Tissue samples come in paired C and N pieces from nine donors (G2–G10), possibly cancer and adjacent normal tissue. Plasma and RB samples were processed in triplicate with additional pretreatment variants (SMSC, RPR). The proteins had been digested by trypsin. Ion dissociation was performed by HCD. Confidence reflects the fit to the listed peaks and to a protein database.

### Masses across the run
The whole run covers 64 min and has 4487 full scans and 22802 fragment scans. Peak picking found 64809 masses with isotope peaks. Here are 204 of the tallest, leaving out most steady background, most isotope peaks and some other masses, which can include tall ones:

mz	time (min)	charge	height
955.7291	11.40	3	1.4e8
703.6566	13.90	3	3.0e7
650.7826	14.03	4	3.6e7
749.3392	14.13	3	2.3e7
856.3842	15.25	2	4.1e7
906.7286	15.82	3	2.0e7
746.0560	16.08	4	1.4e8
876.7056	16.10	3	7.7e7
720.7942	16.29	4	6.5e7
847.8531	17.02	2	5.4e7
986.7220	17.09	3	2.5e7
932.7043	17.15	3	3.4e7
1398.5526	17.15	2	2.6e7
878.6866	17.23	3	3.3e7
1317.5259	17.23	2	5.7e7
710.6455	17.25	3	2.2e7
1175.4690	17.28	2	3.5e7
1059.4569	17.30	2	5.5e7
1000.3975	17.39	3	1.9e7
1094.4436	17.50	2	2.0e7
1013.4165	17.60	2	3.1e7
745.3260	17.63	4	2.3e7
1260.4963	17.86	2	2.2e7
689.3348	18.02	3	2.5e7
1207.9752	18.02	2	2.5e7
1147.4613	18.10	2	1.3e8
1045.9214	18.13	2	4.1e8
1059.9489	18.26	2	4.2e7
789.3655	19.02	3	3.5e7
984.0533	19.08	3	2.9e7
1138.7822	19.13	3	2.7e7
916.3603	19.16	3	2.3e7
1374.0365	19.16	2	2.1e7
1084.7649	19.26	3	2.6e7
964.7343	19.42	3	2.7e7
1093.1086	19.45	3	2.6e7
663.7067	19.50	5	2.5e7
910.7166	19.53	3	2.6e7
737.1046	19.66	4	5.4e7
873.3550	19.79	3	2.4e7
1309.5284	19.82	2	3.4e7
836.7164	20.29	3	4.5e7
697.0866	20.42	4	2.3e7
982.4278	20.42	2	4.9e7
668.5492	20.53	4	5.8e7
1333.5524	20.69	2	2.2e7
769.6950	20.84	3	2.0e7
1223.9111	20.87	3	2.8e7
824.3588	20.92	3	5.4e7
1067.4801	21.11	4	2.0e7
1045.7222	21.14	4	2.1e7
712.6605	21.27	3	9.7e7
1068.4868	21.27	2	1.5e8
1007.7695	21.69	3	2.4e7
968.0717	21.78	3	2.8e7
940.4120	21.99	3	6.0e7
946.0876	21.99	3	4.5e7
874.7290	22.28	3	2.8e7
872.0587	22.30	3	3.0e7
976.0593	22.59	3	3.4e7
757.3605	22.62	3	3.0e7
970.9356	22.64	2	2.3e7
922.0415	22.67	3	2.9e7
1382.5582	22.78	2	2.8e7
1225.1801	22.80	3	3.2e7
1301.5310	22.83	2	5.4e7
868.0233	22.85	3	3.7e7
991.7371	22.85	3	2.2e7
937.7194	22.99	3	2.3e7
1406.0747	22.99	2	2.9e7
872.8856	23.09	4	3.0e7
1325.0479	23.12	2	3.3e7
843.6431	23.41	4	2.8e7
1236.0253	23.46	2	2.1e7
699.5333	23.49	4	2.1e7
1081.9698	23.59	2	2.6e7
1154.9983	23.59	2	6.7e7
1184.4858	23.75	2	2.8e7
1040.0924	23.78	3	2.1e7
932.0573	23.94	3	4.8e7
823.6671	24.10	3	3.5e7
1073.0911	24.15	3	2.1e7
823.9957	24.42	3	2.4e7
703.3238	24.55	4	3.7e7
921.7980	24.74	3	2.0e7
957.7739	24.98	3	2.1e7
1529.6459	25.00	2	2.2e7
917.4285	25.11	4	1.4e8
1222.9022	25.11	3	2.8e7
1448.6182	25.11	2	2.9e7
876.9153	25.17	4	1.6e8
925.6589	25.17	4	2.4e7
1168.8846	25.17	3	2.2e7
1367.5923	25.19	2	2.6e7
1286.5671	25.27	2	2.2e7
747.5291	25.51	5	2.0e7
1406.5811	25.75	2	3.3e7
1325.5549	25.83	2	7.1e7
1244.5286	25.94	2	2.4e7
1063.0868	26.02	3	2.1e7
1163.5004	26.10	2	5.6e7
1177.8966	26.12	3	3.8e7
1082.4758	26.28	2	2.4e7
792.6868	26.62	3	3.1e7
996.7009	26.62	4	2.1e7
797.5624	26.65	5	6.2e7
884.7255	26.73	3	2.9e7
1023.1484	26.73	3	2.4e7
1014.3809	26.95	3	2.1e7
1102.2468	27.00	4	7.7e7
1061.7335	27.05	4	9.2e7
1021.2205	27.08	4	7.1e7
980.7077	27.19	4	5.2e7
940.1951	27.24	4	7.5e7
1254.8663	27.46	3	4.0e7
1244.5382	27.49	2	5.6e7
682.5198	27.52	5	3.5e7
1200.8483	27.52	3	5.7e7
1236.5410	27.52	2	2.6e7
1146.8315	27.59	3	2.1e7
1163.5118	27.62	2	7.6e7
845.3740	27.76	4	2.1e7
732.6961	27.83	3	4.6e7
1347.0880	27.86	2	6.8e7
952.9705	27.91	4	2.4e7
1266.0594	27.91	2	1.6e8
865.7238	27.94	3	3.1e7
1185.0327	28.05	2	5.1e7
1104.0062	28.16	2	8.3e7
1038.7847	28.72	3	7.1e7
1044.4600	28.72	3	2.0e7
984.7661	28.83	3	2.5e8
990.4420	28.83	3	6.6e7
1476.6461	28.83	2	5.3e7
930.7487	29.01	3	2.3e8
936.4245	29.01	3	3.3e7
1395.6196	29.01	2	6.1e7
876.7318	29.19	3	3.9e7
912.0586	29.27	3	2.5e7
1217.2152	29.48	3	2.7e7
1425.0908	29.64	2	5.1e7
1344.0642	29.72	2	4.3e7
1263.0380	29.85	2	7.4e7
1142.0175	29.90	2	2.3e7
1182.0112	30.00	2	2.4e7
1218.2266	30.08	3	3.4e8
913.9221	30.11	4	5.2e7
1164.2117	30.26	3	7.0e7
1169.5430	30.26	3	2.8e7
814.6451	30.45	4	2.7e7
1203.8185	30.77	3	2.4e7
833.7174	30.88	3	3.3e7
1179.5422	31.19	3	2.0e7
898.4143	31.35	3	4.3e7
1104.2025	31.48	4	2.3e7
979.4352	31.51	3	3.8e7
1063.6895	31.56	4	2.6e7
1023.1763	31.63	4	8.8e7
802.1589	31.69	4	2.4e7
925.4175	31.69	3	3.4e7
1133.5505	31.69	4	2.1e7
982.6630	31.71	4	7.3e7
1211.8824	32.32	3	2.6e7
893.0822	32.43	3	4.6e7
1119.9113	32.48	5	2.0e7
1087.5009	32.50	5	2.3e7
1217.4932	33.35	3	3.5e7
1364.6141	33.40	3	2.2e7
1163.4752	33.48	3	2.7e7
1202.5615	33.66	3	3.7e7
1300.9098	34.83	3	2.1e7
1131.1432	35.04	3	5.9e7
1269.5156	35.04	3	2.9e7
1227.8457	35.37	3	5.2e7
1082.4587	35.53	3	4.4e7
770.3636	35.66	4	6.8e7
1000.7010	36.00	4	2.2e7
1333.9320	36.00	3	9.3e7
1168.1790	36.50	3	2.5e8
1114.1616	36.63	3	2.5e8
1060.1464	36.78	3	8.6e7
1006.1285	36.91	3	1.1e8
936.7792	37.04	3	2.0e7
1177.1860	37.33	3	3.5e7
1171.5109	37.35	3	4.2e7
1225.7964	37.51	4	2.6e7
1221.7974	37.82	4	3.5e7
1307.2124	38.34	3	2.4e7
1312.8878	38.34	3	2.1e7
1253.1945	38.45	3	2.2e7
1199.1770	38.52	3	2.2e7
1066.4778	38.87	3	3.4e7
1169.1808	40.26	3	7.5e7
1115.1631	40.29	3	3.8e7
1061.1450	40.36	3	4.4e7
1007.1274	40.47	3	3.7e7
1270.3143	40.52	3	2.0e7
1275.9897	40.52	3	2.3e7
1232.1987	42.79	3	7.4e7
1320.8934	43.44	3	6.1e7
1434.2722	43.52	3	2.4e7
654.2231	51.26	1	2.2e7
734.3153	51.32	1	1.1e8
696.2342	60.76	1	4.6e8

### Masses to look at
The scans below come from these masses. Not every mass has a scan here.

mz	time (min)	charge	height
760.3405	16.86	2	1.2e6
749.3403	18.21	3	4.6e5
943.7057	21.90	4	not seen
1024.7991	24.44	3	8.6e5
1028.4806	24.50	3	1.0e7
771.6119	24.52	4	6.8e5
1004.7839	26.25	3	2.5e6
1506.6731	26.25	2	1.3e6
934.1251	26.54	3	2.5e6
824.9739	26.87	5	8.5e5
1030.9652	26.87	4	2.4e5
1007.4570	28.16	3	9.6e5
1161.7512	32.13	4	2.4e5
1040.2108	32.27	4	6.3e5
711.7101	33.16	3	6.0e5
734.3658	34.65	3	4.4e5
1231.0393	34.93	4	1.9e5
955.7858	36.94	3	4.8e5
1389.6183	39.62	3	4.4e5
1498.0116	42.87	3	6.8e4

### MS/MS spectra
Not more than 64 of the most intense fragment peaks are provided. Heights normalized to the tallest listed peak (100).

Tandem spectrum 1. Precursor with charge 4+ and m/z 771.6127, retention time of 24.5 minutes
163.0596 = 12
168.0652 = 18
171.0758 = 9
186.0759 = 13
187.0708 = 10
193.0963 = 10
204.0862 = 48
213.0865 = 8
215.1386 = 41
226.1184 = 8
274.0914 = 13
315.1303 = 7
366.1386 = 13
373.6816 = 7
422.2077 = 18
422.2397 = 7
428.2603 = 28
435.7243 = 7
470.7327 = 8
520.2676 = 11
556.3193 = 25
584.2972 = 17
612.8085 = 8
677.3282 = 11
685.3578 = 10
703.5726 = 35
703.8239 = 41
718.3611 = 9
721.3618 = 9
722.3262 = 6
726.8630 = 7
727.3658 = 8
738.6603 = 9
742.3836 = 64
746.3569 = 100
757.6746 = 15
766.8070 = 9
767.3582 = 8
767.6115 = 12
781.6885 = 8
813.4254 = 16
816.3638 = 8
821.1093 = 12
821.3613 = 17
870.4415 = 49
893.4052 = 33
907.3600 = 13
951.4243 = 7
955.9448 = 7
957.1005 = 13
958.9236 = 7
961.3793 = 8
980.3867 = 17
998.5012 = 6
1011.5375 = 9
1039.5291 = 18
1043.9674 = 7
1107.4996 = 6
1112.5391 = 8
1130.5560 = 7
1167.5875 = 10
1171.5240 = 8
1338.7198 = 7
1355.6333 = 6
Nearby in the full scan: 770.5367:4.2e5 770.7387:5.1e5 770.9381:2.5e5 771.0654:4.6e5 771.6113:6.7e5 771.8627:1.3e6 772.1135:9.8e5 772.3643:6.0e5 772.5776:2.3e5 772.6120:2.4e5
Labelled peaks: b6 746.36, y7 742.38, y9 870.44, y2 215.14, b16²⁺ 893.41, y4 428.26, y5 556.32, b9 1039.53, b7²⁺ 422.21, b10²⁺ 584.30, y8 813.43, b27³⁺ 957.10, parent-NH3⁴⁺ isotope 767.61, b12²⁺ 677.33, b9²⁺ 520.27, b10 1167.59, internal GE 187.07, y6 685.36, a6 718.36, a9 1011.54, y11 1112.54, parent-NH3⁴⁺ 767.36, b8²⁺ 470.73, b22²⁺ 1171.52, b11²⁺ 612.81, b13²⁺ isotope 727.37, internal PQ 226.12, internal PPVQ 422.24, b13²⁺ 726.86, b6²⁺ 373.68, internal QGE 315.13, y9²⁺ 435.72, y19²⁺ 958.92, y14 1355.63, b20²⁺ 1107.50, y10 998.50
Assignment: RPQYSNPPVQGEVM[Oxidation]EGADNQGAGEQGRPV (99%)

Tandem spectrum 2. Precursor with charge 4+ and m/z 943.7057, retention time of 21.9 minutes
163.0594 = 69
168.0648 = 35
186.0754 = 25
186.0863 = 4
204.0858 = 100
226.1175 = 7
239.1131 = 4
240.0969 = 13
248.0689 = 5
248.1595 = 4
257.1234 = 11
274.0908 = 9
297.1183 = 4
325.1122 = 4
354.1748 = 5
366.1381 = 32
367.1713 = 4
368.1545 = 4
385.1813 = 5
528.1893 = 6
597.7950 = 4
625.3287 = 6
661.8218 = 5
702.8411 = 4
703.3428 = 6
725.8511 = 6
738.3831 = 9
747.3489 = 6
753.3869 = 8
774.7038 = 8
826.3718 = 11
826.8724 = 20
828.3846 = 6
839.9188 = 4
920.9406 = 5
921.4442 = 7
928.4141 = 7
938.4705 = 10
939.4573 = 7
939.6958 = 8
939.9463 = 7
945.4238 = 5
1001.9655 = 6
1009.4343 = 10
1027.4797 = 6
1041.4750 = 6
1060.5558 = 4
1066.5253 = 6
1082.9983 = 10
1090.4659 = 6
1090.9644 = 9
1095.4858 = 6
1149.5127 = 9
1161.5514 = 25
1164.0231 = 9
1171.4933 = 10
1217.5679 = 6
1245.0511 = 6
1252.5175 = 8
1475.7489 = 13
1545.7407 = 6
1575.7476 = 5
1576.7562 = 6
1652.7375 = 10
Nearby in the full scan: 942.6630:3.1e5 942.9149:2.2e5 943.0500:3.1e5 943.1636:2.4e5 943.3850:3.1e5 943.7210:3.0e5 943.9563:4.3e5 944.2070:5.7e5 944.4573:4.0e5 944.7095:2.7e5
Labelled peaks: y20²⁺ 1161.55, b9 938.47, b7 753.39, y20³⁺ 774.70, b9-NH3 921.44, b10 1066.53, y14 isotope 1576.76, y9 1027.48, b6 625.33, y16²⁺ 920.94, y14 1575.75, y2 248.16
Assignment: IPQGTQQGQQQQQPQQQQHPSQHVMQYTNAATK (90%)

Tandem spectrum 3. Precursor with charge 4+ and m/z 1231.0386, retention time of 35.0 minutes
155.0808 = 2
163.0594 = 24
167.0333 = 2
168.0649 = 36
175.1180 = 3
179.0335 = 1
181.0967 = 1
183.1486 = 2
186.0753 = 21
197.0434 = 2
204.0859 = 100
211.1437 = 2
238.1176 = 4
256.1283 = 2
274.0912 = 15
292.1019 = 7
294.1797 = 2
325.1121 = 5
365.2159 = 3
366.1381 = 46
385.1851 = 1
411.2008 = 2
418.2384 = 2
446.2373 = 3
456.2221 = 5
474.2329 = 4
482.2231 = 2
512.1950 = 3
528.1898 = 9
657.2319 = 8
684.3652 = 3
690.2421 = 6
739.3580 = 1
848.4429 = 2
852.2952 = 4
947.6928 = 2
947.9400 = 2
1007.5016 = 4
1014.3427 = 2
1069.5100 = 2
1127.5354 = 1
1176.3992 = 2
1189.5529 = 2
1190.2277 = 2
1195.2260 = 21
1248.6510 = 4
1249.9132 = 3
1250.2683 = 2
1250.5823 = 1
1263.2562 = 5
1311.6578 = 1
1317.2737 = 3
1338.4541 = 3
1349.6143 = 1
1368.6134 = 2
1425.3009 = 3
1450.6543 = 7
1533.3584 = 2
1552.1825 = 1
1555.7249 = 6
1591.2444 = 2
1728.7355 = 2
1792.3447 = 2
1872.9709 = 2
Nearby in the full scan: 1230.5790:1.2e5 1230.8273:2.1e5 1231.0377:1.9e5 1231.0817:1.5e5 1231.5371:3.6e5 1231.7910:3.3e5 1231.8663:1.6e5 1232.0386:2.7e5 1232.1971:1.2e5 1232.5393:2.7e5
Labelled peaks: HexNAc oxonium 204.09, HexHexNAc oxonium 366.14, HexNAc-2H2O oxonium 168.06, Y1³⁺ 1195.23, HexNAc-H2O oxonium 186.08, Hex2HexNAc oxonium 528.19, b5-H2O 456.22, b5 474.23, b3-H2O 238.12, b7 684.37, internal PPVA 365.22, a5 446.24, y1 175.12, y4 418.24, b3 256.13, Y1²⁺ 1792.34, b2 155.08, internal PPV 294.18, internal PL-CO 183.15, internal PL 211.14, b25²⁺ 1368.61, b4-H2O 385.19, Y0³⁺ 1127.54
Assignment: GPTFAPLPPVAPLHC[Carbamidomethyl]AQTPYGC[Carbamidomethyl]C[Carbamidomethyl]QDNITAAR carrying about 1541 Da of N-glycan of unsettled composition (90%)

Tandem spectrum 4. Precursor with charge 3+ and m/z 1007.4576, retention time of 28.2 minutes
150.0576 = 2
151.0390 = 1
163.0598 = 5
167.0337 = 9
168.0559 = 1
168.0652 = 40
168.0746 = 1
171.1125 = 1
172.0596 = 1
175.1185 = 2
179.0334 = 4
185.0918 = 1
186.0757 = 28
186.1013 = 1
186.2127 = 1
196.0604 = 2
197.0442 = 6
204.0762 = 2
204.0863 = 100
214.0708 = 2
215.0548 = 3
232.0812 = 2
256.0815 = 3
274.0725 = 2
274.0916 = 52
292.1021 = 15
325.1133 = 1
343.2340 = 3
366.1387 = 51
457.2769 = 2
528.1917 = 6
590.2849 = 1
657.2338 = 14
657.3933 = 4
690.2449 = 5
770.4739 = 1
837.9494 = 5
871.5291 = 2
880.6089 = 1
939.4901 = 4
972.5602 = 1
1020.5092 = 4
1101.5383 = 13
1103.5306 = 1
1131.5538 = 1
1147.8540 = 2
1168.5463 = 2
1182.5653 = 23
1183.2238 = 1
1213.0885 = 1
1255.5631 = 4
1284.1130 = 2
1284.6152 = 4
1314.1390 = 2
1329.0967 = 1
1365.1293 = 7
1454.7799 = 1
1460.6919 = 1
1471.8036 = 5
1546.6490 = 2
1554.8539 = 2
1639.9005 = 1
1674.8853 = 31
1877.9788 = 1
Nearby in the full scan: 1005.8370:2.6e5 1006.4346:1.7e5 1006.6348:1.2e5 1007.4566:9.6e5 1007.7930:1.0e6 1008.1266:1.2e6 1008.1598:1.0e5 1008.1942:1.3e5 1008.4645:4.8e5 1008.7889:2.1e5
Labelled peaks: HexNAc oxonium 204.09, NeuAc-H2O oxonium 274.09, HexHexNAc oxonium 366.14, HexNAc-2H2O oxonium 168.07, Y1 1674.89, HexNAc-H2O oxonium 186.08, Y5²⁺ 1182.57, NeuAc oxonium 292.10, HexHexNAcNeuAc oxonium 657.23, Y4²⁺ 1101.54, Hex2HexNAc oxonium 528.19, Y1²⁺ 837.95, Y0 1471.80, Y3²⁺ 1020.51, Y2²⁺ 939.49, y6 657.39, y3 343.23, y4 457.28, y8 871.53, Y2 1877.98, y7 770.47, y9 972.56
Assignment: LSQGN[Glycan:HexNAc3Hex4NeuAc1]TTLSINPVK (90%)

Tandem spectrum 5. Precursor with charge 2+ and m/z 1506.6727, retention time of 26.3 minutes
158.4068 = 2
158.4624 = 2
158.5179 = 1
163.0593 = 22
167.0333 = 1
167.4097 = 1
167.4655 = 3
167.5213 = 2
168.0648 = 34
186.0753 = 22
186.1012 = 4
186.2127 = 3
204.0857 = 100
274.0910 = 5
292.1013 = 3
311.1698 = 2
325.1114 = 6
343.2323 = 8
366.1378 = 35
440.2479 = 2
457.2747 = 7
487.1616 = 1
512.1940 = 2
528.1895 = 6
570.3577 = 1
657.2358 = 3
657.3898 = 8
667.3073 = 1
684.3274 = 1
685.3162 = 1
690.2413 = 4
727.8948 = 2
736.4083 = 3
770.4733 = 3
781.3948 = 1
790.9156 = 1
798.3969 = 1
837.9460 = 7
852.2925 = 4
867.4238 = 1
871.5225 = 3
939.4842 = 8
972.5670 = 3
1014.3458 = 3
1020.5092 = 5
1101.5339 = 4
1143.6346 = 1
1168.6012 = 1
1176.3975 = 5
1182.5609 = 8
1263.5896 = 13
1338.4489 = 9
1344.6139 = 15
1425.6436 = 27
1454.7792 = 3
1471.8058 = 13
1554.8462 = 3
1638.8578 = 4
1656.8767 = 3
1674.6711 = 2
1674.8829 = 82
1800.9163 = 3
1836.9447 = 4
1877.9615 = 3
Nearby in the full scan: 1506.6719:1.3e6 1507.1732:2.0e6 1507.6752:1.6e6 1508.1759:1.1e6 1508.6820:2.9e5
Labelled peaks: HexNAc oxonium 204.09, Y1 1674.88, HexHexNAc oxonium 366.14, HexNAc-2H2O oxonium 168.06, HexNAc-H2O oxonium 186.08, Y0 1471.81, y3 343.23, y6 657.39, Y2²⁺ 939.48, Y5²⁺ 1182.56, Y1²⁺ 837.95, y4 457.27, Hex2HexNAc oxonium 528.19, Y3²⁺ 1020.51, Y4²⁺ 1101.53, Y0²⁺ 736.41, y8 871.52, Y2 1877.96, y7 770.47, y9 972.57, y4-NH3 440.25, b3-H2O 311.17, y5 570.36, b7-NH3 685.32, y11 1143.63, b7-H2O 684.33, b8-NH3 798.40
Assignment: LSQGNTTLSINPVK, glycosylated (about 1541 Da of glycan, composition uncertain) (90%)

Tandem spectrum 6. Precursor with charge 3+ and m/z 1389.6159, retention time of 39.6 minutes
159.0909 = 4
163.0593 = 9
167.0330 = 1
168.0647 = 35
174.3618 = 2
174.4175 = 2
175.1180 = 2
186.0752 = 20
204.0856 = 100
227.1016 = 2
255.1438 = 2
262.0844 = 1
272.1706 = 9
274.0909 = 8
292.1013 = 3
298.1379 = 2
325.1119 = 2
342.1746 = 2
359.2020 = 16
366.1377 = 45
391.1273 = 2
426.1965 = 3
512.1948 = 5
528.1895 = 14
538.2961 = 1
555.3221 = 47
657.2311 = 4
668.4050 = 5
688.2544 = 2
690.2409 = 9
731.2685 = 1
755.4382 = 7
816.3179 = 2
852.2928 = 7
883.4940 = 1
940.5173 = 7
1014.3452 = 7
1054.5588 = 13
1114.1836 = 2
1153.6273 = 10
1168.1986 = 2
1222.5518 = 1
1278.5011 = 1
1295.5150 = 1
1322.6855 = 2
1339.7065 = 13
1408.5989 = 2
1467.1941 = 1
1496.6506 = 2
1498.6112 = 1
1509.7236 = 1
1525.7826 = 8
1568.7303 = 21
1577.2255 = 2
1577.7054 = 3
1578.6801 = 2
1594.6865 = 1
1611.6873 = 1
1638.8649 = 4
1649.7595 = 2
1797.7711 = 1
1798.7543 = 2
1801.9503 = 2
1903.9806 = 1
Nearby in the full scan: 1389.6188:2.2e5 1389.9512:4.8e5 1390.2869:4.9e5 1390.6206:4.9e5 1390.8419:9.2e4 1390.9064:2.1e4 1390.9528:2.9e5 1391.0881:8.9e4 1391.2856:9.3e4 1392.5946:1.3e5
Labelled peaks: no ion series assigned
Assignment: none found

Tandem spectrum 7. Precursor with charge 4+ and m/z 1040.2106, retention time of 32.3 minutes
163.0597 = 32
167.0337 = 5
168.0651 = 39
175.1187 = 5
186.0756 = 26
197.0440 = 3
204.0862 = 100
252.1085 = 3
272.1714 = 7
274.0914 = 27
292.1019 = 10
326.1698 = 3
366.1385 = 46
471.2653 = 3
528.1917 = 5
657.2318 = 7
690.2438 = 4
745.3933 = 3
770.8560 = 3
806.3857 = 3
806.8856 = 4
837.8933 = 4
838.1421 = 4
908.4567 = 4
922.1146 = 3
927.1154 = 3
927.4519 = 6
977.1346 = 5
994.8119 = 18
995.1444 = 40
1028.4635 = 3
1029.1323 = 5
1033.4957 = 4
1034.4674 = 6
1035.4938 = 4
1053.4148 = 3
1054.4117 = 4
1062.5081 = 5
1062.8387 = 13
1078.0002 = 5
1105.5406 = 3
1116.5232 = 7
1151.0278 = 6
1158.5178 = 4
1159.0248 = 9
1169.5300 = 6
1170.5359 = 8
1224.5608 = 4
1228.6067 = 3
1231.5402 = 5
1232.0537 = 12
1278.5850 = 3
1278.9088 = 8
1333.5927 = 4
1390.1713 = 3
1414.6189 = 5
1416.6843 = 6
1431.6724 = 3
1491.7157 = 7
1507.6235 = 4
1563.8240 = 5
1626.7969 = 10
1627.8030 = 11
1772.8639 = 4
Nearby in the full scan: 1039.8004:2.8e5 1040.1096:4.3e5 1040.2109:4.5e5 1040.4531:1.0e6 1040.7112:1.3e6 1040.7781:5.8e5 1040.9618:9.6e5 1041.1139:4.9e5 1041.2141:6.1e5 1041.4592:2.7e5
Labelled peaks: HexNAc oxonium 204.09, HexHexNAc oxonium 366.14, Y1³⁺ isotope 995.14, HexNAc-2H2O oxonium 168.07, HexNAc-H2O oxonium 186.08, Y1³⁺ 994.81, Y2³⁺ isotope 1062.84, Y4³⁺ 1170.54, y2 272.17, Y1²⁺ 1491.72, Y3³⁺ 1116.52, y14 1416.68, Y0³⁺ isotope 927.45, Y2³⁺ 1062.51, Hex2HexNAc oxonium 528.19, y1 175.12, Y5³⁺ 1224.56, b2 252.11, Y0²⁺ 1390.17, Y0³⁺ 927.12, y5 471.27, y12 1228.61
Assignment: NHSSYLGYSVAAISTGESTHFVAGAPR plus an N-glycan near 1378 Da; its composition is open (90%)

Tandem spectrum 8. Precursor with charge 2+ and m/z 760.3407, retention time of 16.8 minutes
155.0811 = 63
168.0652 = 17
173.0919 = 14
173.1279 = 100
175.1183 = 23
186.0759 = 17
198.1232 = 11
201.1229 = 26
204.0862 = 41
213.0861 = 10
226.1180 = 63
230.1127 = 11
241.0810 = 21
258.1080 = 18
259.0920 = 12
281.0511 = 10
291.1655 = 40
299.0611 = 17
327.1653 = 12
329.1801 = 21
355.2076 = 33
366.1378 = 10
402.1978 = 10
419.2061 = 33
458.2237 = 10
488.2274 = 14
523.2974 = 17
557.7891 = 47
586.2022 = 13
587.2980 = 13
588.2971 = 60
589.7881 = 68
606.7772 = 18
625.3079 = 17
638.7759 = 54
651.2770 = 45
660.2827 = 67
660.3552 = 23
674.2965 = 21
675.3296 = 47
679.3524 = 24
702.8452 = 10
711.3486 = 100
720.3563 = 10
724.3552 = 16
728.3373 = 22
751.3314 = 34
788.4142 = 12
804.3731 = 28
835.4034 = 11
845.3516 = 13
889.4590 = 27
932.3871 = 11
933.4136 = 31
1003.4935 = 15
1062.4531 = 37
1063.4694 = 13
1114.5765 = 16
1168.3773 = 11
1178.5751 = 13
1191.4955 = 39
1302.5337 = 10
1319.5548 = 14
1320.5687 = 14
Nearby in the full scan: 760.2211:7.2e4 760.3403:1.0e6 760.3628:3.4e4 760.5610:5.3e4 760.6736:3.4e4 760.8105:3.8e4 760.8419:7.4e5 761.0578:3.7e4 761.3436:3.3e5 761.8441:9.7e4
Labelled peaks: a2 173.13, y12²⁺ 660.28, y6 588.30, y7 675.33, y12-H2O²⁺ 651.28, y3 291.17, y11 1191.50, y10 1062.45, parent-H2O²⁺ 751.33, y9 933.41, y8 804.37, b2 201.12, b3 329.18, internal AEG 258.11, y12 isotope 1320.57, y12 1319.55, b7 845.35, b8 932.39, b4 458.22, y12-NH3 1302.53, y4-H2O 402.20
Assignment: TVQEEEESPAEGSK (99%)

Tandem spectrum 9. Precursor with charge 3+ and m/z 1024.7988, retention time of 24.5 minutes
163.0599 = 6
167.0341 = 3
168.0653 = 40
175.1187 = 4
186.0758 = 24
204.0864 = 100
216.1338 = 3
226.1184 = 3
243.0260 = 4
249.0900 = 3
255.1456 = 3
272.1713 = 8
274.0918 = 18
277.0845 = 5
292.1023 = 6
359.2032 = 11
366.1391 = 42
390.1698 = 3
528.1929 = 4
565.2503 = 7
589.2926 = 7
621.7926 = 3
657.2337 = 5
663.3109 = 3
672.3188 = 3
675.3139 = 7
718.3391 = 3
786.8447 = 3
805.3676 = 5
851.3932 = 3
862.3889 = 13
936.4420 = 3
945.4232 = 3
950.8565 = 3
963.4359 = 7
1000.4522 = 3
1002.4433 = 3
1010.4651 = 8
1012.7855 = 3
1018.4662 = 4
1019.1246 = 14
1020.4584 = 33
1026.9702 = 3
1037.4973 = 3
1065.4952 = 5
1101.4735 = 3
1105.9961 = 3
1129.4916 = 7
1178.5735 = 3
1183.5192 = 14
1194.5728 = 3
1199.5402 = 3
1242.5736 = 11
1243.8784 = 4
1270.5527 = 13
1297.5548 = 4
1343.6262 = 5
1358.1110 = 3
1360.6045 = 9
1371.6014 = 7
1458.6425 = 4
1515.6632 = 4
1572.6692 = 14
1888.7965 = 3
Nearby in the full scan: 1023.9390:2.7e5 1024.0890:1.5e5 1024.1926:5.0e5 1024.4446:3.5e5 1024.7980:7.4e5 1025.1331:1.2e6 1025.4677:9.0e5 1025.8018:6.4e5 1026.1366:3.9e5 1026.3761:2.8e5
Labelled peaks: no ion series assigned
Assignment: unassigned

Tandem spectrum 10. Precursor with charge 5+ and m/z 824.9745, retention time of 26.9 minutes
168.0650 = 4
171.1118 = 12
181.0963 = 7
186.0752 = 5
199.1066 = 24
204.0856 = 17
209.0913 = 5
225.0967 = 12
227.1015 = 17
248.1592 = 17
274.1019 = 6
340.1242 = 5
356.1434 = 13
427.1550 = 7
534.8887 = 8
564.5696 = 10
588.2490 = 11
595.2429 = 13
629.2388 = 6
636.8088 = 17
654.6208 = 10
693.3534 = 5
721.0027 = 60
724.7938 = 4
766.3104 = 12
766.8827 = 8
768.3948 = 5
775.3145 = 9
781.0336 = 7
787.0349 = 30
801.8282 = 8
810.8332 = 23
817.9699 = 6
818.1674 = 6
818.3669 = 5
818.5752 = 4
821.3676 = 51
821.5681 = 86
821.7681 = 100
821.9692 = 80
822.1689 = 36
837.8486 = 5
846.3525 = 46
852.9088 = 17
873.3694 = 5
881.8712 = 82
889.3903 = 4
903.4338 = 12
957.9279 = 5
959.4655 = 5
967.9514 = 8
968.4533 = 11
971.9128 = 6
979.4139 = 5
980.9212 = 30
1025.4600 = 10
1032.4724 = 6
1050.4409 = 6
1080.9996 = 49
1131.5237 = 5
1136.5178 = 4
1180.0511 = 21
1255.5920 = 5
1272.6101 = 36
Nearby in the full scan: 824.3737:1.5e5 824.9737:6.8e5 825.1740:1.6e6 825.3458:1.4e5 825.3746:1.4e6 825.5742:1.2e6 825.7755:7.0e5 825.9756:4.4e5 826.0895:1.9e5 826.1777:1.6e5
Labelled peaks: parent-NH3⁵⁺ isotope 821.77, parent-NH3⁵⁺ 821.57, b18²⁺ 881.87, parent-NH3⁵⁺ 2nd isotope 821.97, y19³⁺ 721.00, parent-H2O⁵⁺ 821.37, y19²⁺ 1081.00, b17²⁺ 846.35, parent-NH3⁵⁺ 3rd isotope 822.17, y11 1272.61, y21³⁺ 787.03, b20²⁺ 980.92, internal PT 199.11, b16²⁺ 810.83, y21²⁺ 1180.05, y2 248.16, y11²⁺ 636.81, y15²⁺ 852.91, internal PE 227.10, b6 595.24, internal PEE 356.14, internal PT-CO 171.11, b2 225.10, y16²⁺ 903.43, b15-H2O²⁺ 766.31, y17²⁺ isotope 968.45, b18³⁺ 588.25, b17³⁺ 564.57, b15²⁺ 775.31, y13²⁺ 766.88, b16-H2O²⁺ 801.83, y17²⁺ 967.95, internal PT-H2O 181.10, b4 427.16, b20-H2O²⁺ 971.91, internal PEETGD 629.24, b11 1050.44, y18²⁺ 1032.47, internal TGD 274.10, b10 979.41, y20²⁺ 1131.52, internal PE-H2O 209.09, y11-NH3 1255.59, y12²⁺ 693.35, b3 340.12, b14²⁺ 724.79
Assignment: HSDSPAPSAEAHC[Carbamidomethyl]TTAAAPTPEETGDFLPSEQRPSQDTK (99%)

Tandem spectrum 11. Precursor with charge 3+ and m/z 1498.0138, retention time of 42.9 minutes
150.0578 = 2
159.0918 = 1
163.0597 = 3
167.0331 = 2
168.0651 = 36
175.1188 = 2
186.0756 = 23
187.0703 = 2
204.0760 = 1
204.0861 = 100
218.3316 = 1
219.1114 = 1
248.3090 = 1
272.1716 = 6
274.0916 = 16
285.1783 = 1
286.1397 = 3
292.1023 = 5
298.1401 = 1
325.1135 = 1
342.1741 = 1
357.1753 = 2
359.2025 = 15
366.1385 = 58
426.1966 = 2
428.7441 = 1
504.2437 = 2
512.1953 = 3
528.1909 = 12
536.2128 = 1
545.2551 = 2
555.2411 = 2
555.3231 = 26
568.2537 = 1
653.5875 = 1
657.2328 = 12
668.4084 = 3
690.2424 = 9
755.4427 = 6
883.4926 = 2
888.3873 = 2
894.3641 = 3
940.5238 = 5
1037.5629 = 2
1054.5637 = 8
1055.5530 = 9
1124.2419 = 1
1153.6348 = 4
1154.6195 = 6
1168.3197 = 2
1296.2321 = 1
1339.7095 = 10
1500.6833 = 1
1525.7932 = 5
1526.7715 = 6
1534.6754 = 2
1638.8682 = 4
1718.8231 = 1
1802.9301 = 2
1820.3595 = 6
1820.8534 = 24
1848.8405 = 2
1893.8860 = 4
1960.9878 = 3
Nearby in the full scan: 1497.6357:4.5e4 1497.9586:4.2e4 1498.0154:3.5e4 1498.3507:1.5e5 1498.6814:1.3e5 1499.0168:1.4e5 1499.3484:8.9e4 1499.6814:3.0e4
Labelled peaks: HexNAc oxonium 204.09, HexHexNAc oxonium 366.14, HexNAc-2H2O oxonium 168.07, y5 555.32, Y1²⁺ isotope 1820.85, HexNAc-H2O oxonium 186.08, y3 359.20, Hex2HexNAc oxonium 528.19, y12 1339.71, y10 1054.56, Y1²⁺ 1820.36, y7 755.44, y2 272.17, y13 1525.79, y9 940.52, y11 1153.63, y14 1638.87, y6 668.41, b8 894.36, b3 286.14, y1 175.12, b4 357.18, b5 504.24, internal PEAQ 426.20, y8 883.49, b2 187.07, immonium W 159.09, Y0²⁺ 1718.82, y3-NH3 342.17, internal PEA 298.14, internal AF 219.11
Assignment: DAVAFTC[Carbamidomethyl]EPEAQNTTYLWWVNGQSLPVSPR with an N-glycan of about 1054 Da, composition not settled, taking the precursor as the M+1 isotope peak (90%)

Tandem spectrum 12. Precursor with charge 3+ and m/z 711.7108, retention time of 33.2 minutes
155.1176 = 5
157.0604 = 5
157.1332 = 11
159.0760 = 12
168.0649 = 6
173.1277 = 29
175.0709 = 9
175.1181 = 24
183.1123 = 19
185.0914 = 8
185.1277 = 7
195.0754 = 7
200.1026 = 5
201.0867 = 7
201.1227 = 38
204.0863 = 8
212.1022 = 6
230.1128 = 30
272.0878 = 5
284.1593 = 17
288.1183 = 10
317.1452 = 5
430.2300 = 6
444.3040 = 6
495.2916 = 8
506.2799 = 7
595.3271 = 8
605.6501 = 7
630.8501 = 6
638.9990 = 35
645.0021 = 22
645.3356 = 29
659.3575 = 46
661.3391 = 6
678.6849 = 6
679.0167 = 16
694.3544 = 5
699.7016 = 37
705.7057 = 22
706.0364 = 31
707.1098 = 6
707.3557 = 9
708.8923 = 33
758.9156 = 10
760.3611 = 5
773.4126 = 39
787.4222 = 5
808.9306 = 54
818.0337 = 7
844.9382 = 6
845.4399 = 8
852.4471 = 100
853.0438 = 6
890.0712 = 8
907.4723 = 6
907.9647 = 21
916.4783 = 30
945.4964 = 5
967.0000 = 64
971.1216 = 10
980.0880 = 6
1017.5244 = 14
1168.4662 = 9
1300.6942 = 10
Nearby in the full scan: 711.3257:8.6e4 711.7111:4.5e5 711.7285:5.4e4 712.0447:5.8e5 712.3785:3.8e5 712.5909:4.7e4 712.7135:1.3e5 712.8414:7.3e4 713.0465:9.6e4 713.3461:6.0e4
Labelled peaks: y16²⁺ 852.45, y18²⁺ 967.00, y15²⁺ 808.93, y12²⁺ 659.36, y14²⁺ 773.41, b2 201.12, y13²⁺ 708.89, parent-NH3³⁺ 706.04, y17²⁺ 916.48, internal TQ 230.11, a2 173.13, y18³⁺ isotope 645.34, y1 175.12, y18³⁺ 645.00, parent-H2O³⁺ 705.71, y17-NH3²⁺ 907.96, b2-H2O 183.11, b3-H2O 284.16, y19²⁺ 1017.52, internal SA 159.08, internal SAE 288.12, y10²⁺ 595.33, y8²⁺ 495.29, internal AE 201.09, y19³⁺ 678.68, y11²⁺ 630.85, y17-H2O²⁺ 907.47, internal TQ-H2O 212.10, b4 430.23, y3 444.30, internal TQS 317.15, internal GAA 200.10
Assignment: VTTQSAEVGAAETTLTELRR (99%)

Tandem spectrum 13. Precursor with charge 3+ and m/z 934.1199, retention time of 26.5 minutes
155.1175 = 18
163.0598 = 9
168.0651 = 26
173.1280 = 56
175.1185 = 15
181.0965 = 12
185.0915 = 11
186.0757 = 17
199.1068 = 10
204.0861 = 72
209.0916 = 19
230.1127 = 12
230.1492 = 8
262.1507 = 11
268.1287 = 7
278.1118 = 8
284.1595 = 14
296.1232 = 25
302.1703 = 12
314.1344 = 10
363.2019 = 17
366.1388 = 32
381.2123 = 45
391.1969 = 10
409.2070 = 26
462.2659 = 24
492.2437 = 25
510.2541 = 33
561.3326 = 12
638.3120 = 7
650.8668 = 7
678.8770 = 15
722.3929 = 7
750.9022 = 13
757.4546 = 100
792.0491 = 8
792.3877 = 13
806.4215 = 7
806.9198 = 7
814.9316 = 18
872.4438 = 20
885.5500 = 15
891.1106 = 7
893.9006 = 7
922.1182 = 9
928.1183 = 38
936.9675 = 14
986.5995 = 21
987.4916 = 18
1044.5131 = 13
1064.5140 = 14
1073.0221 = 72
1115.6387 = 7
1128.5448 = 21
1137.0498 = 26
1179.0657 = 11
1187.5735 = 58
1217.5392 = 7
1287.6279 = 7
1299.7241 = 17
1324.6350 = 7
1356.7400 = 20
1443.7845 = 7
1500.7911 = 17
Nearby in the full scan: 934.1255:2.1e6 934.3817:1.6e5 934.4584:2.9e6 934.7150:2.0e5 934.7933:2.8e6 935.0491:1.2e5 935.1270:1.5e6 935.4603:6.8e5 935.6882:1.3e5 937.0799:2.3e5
Labelled peaks: y7 757.45, y21²⁺ 1073.02, y23²⁺ 1187.57, parent-H2O³⁺ 928.12, b5-H2O 510.25, b4-H2O 409.21, y22²⁺ 1137.05, b3-H2O 296.12, y4 462.27, y22-NH3²⁺ 1128.54, y9 986.60, y13 1356.74, y17²⁺ 872.44, b2-H2O 209.09, y16²⁺ 814.93, y19²⁺ 987.49, y15 1500.79, y12 1299.72, y1 175.12, y8 885.55, y13²⁺ 678.88, y18²⁺ 936.97, y21-NH3²⁺ 1064.51, internal SIT-H2O 284.16, y15²⁺ 750.90, y20²⁺ 1044.51, y5 561.33, internal SIT 302.17, internal TQ 230.11, internal PS 185.09, y23-NH3²⁺ 1179.07, y2 262.15, a2 199.11, b3 314.13, internal TK 230.15, y16-NH3²⁺ isotope 806.92, y10 1115.64, b6-H2O 638.31, y25²⁺ 1287.63, y26³⁺ 891.11, y14 1443.78, y14²⁺ 722.39, y16-NH3²⁺ 806.42
Assignment: EPSITQGNTEDQGSGPSETKPVVSISR (90%)

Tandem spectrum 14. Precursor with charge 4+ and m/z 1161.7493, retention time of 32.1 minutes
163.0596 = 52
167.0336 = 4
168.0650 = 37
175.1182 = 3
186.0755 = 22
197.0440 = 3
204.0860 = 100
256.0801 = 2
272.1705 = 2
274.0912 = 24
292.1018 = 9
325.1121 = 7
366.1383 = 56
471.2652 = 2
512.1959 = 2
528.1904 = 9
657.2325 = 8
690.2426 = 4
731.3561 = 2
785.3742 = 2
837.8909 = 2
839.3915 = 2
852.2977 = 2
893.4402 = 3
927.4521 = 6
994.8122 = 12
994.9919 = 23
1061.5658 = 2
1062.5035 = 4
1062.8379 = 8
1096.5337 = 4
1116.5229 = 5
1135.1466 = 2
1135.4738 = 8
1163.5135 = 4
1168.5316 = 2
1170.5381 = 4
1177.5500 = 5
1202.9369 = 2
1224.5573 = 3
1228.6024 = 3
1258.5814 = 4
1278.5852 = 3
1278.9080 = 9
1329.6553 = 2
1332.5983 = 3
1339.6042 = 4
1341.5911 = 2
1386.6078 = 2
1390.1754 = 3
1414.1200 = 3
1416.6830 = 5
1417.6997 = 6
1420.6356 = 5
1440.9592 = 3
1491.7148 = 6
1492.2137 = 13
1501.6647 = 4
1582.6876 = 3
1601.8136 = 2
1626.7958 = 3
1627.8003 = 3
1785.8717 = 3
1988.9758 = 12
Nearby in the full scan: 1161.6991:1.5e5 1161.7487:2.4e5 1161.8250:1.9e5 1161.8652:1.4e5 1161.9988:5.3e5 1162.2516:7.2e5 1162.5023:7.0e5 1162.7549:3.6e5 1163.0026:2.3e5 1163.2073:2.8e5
Labelled peaks: HexNAc oxonium 204.09, HexHexNAc oxonium 366.14, HexNAc-2H2O oxonium 168.07, HexNAc-H2O oxonium 186.08, Y1²⁺ isotope 1492.21, Y1³⁺ 994.81, Hex2HexNAc oxonium 528.19, Y2³⁺ isotope 1062.84, Y1²⁺ 1491.71, y14 1416.68, Y3³⁺ 1116.52, Y4³⁺ 1170.54, Y2³⁺ 1062.50, Y0²⁺ 1390.18, y1 175.12, y12 1228.60, Y5³⁺ 1224.56, y5 471.27, y13 1329.66, y2 272.17
Assignment: NHSSYLGYSVAAISTGESTHFVAGAPR with an N-glycan of about 1865 Da, composition not settled (90%)

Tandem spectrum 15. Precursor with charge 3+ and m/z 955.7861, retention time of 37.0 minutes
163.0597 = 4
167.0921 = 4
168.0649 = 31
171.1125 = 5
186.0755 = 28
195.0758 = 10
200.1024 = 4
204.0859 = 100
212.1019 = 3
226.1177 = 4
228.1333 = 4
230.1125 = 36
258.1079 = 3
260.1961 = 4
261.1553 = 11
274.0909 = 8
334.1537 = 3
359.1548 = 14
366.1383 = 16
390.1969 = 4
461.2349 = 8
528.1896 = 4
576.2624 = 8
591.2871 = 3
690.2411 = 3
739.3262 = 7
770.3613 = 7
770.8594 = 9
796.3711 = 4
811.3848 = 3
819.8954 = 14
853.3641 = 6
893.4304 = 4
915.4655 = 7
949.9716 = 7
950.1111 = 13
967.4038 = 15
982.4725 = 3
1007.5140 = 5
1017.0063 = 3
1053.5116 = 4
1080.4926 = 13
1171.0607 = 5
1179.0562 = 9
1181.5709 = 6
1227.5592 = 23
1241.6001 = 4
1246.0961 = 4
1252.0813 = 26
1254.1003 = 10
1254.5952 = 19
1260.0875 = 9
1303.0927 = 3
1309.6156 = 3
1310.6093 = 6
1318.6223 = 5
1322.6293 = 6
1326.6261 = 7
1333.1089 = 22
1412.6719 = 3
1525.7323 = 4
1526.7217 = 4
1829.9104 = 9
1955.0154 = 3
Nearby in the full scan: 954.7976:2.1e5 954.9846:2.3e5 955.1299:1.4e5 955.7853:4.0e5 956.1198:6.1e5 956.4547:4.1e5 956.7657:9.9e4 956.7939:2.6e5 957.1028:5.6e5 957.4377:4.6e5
Labelled peaks: b2 230.11, y10 1227.56, y21²⁺ isotope 1254.60, y8 967.40, b14²⁺ 819.90, b3 359.15, y9 1080.49, parent-NH3³⁺ 950.11, y2 261.16, y21²⁺ 1254.10, b13²⁺ isotope 770.86, y4 461.23, y5 576.26, y11 1326.63, y6 739.33, b13²⁺ 770.36, b16²⁺ 949.97, y7 853.36, y22²⁺ 1318.62, y3 390.20, internal PTQQH[Carbamidomethyl]F 796.37, y13 1525.73, b15²⁺ 893.43, b2-H2O 212.10, y11-NH3 1309.62, b14-NH3²⁺ 811.38, b22²⁺ 1303.09
Assignment: TQEPTQQH[Carbamidomethyl]FSVAQVFLNNYDAENK (65%)

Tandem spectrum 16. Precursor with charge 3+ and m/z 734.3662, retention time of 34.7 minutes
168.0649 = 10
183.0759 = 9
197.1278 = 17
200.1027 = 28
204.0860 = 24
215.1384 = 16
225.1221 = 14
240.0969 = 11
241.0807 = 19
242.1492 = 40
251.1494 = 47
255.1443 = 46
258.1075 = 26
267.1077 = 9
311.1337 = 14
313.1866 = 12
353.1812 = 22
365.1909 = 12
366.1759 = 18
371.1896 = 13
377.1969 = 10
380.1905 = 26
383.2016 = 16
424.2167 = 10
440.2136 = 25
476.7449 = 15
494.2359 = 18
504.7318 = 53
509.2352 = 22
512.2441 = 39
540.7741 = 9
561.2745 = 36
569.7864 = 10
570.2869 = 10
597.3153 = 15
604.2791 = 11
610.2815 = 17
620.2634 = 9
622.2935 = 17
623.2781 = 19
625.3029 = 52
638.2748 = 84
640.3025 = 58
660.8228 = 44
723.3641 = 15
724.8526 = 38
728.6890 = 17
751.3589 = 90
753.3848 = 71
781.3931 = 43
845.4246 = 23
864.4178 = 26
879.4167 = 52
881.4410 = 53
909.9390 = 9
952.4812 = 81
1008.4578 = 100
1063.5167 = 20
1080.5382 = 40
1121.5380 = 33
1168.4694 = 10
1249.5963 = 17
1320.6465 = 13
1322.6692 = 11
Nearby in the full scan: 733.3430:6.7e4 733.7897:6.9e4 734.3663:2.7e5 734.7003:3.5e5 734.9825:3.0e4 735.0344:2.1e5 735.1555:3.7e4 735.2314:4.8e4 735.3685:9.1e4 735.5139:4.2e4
Labelled peaks: b9 1008.46, b8 879.42, y8 1080.54, b10 1121.54, y8-NH3 1063.52, parent-NH3³⁺ 728.69, y9²⁺ 597.32, y10 1322.67, y8²⁺ 540.77
Assignment: DFPLSGYVELRYDDEVKR (60%)

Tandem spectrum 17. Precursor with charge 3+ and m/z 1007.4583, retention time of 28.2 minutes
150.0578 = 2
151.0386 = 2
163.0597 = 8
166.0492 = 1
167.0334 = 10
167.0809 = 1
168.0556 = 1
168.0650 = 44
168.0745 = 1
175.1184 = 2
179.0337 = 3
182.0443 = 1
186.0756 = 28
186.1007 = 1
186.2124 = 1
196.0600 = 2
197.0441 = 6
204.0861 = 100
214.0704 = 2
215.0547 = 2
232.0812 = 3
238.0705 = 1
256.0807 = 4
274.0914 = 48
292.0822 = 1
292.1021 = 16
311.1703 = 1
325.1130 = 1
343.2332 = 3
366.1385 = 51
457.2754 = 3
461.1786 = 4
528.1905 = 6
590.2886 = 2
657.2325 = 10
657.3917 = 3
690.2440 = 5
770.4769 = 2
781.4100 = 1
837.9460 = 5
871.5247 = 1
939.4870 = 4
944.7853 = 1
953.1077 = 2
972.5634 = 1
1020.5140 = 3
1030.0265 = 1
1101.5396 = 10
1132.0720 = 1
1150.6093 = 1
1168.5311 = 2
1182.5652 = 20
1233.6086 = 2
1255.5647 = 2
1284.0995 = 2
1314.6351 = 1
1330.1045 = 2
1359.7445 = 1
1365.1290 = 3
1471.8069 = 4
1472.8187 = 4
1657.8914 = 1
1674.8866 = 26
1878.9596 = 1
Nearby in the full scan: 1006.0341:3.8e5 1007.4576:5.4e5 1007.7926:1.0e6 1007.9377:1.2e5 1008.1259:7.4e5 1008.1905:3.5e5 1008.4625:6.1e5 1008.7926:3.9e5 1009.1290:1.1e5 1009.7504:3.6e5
Labelled peaks: HexNAc oxonium 204.09, HexHexNAc oxonium 366.14, NeuAc-H2O oxonium 274.09, HexNAc-2H2O oxonium 168.07, HexNAc-H2O oxonium 186.08, Y1 1674.89, Y5²⁺ 1182.57, NeuAc oxonium 292.10, Y4²⁺ 1101.54, HexHexNAcNeuAc oxonium 657.23, Hex2HexNAc oxonium 528.19, Y1²⁺ 837.95, Y0 isotope 1472.82, Y0 1471.81, Y2²⁺ 939.49, y4 457.28, y6 657.39, y3 343.23, Y3²⁺ 1020.51, y7 770.48, y8 871.52, b3-H2O 311.17, y9 972.56
Assignment: LSQGN[Glycan:HexNAc3Hex4NeuAc1]TTLSINPVK (90%)

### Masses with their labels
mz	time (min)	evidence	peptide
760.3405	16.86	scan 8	TVQEEEESPAEGSK
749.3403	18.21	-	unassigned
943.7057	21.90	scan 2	IPQGTQQGQQQQQPQQQQHPSQHVMQYTNAATK
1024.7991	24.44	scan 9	unassigned
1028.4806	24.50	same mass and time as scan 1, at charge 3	RPQYSNPPVQGEVM[Oxidation]EGADNQGAGEQGRPV
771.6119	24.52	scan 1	RPQYSNPPVQGEVM[Oxidation]EGADNQGAGEQGRPV
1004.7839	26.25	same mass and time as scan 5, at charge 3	LSQGNTTLSINPVK plus an N-glycan near 1541 Da; its composition is open
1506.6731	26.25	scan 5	LSQGNTTLSINPVK with an N-glycan of about 1541 Da, composition not settled
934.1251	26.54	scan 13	EPSITQGNTEDQGSGPSETKPVVSISR
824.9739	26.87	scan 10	HSDSPAPSAEAHC[Carbamidomethyl]TTAAAPTPEETGDFLPSEQRPSQDTK
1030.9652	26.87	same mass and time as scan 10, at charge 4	HSDSPAPSAEAHC[Carbamidomethyl]TTAAAPTPEETGDFLPSEQRPSQDTK
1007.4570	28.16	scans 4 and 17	LSQGN[Glycan:HexNAc3Hex4NeuAc1]TTLSINPVK
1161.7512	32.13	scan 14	NHSSYLGYSVAAISTGESTHFVAGAPR carrying about 1865 Da of N-glycan of unsettled composition
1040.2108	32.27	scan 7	NHSSYLGYSVAAISTGESTHFVAGAPR carrying about 1378 Da of N-glycan of unsettled composition
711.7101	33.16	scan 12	VTTQSAEVGAAETTLTELRR
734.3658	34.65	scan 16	DFPLSGYVELRYDDEVKR (uncertain)
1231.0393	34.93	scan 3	GPTFAPLPPVAPLHC[Carbamidomethyl]AQTPYGC[Carbamidomethyl]C[Carbamidomethyl]QDNITAAR plus an N-glycan near 1541 Da; its composition is open
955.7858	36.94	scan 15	TQEPTQQH[Carbamidomethyl]FSVAQVFLNNYDAENK (uncertain)
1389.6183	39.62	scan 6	unassigned
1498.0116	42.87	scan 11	DAVAFTC[Carbamidomethyl]EPEAQNTTYLWWVNGQSLPVSPR, glycosylated (about 1054 Da of glycan, composition uncertain), taking the precursor as the M+1 isotope peak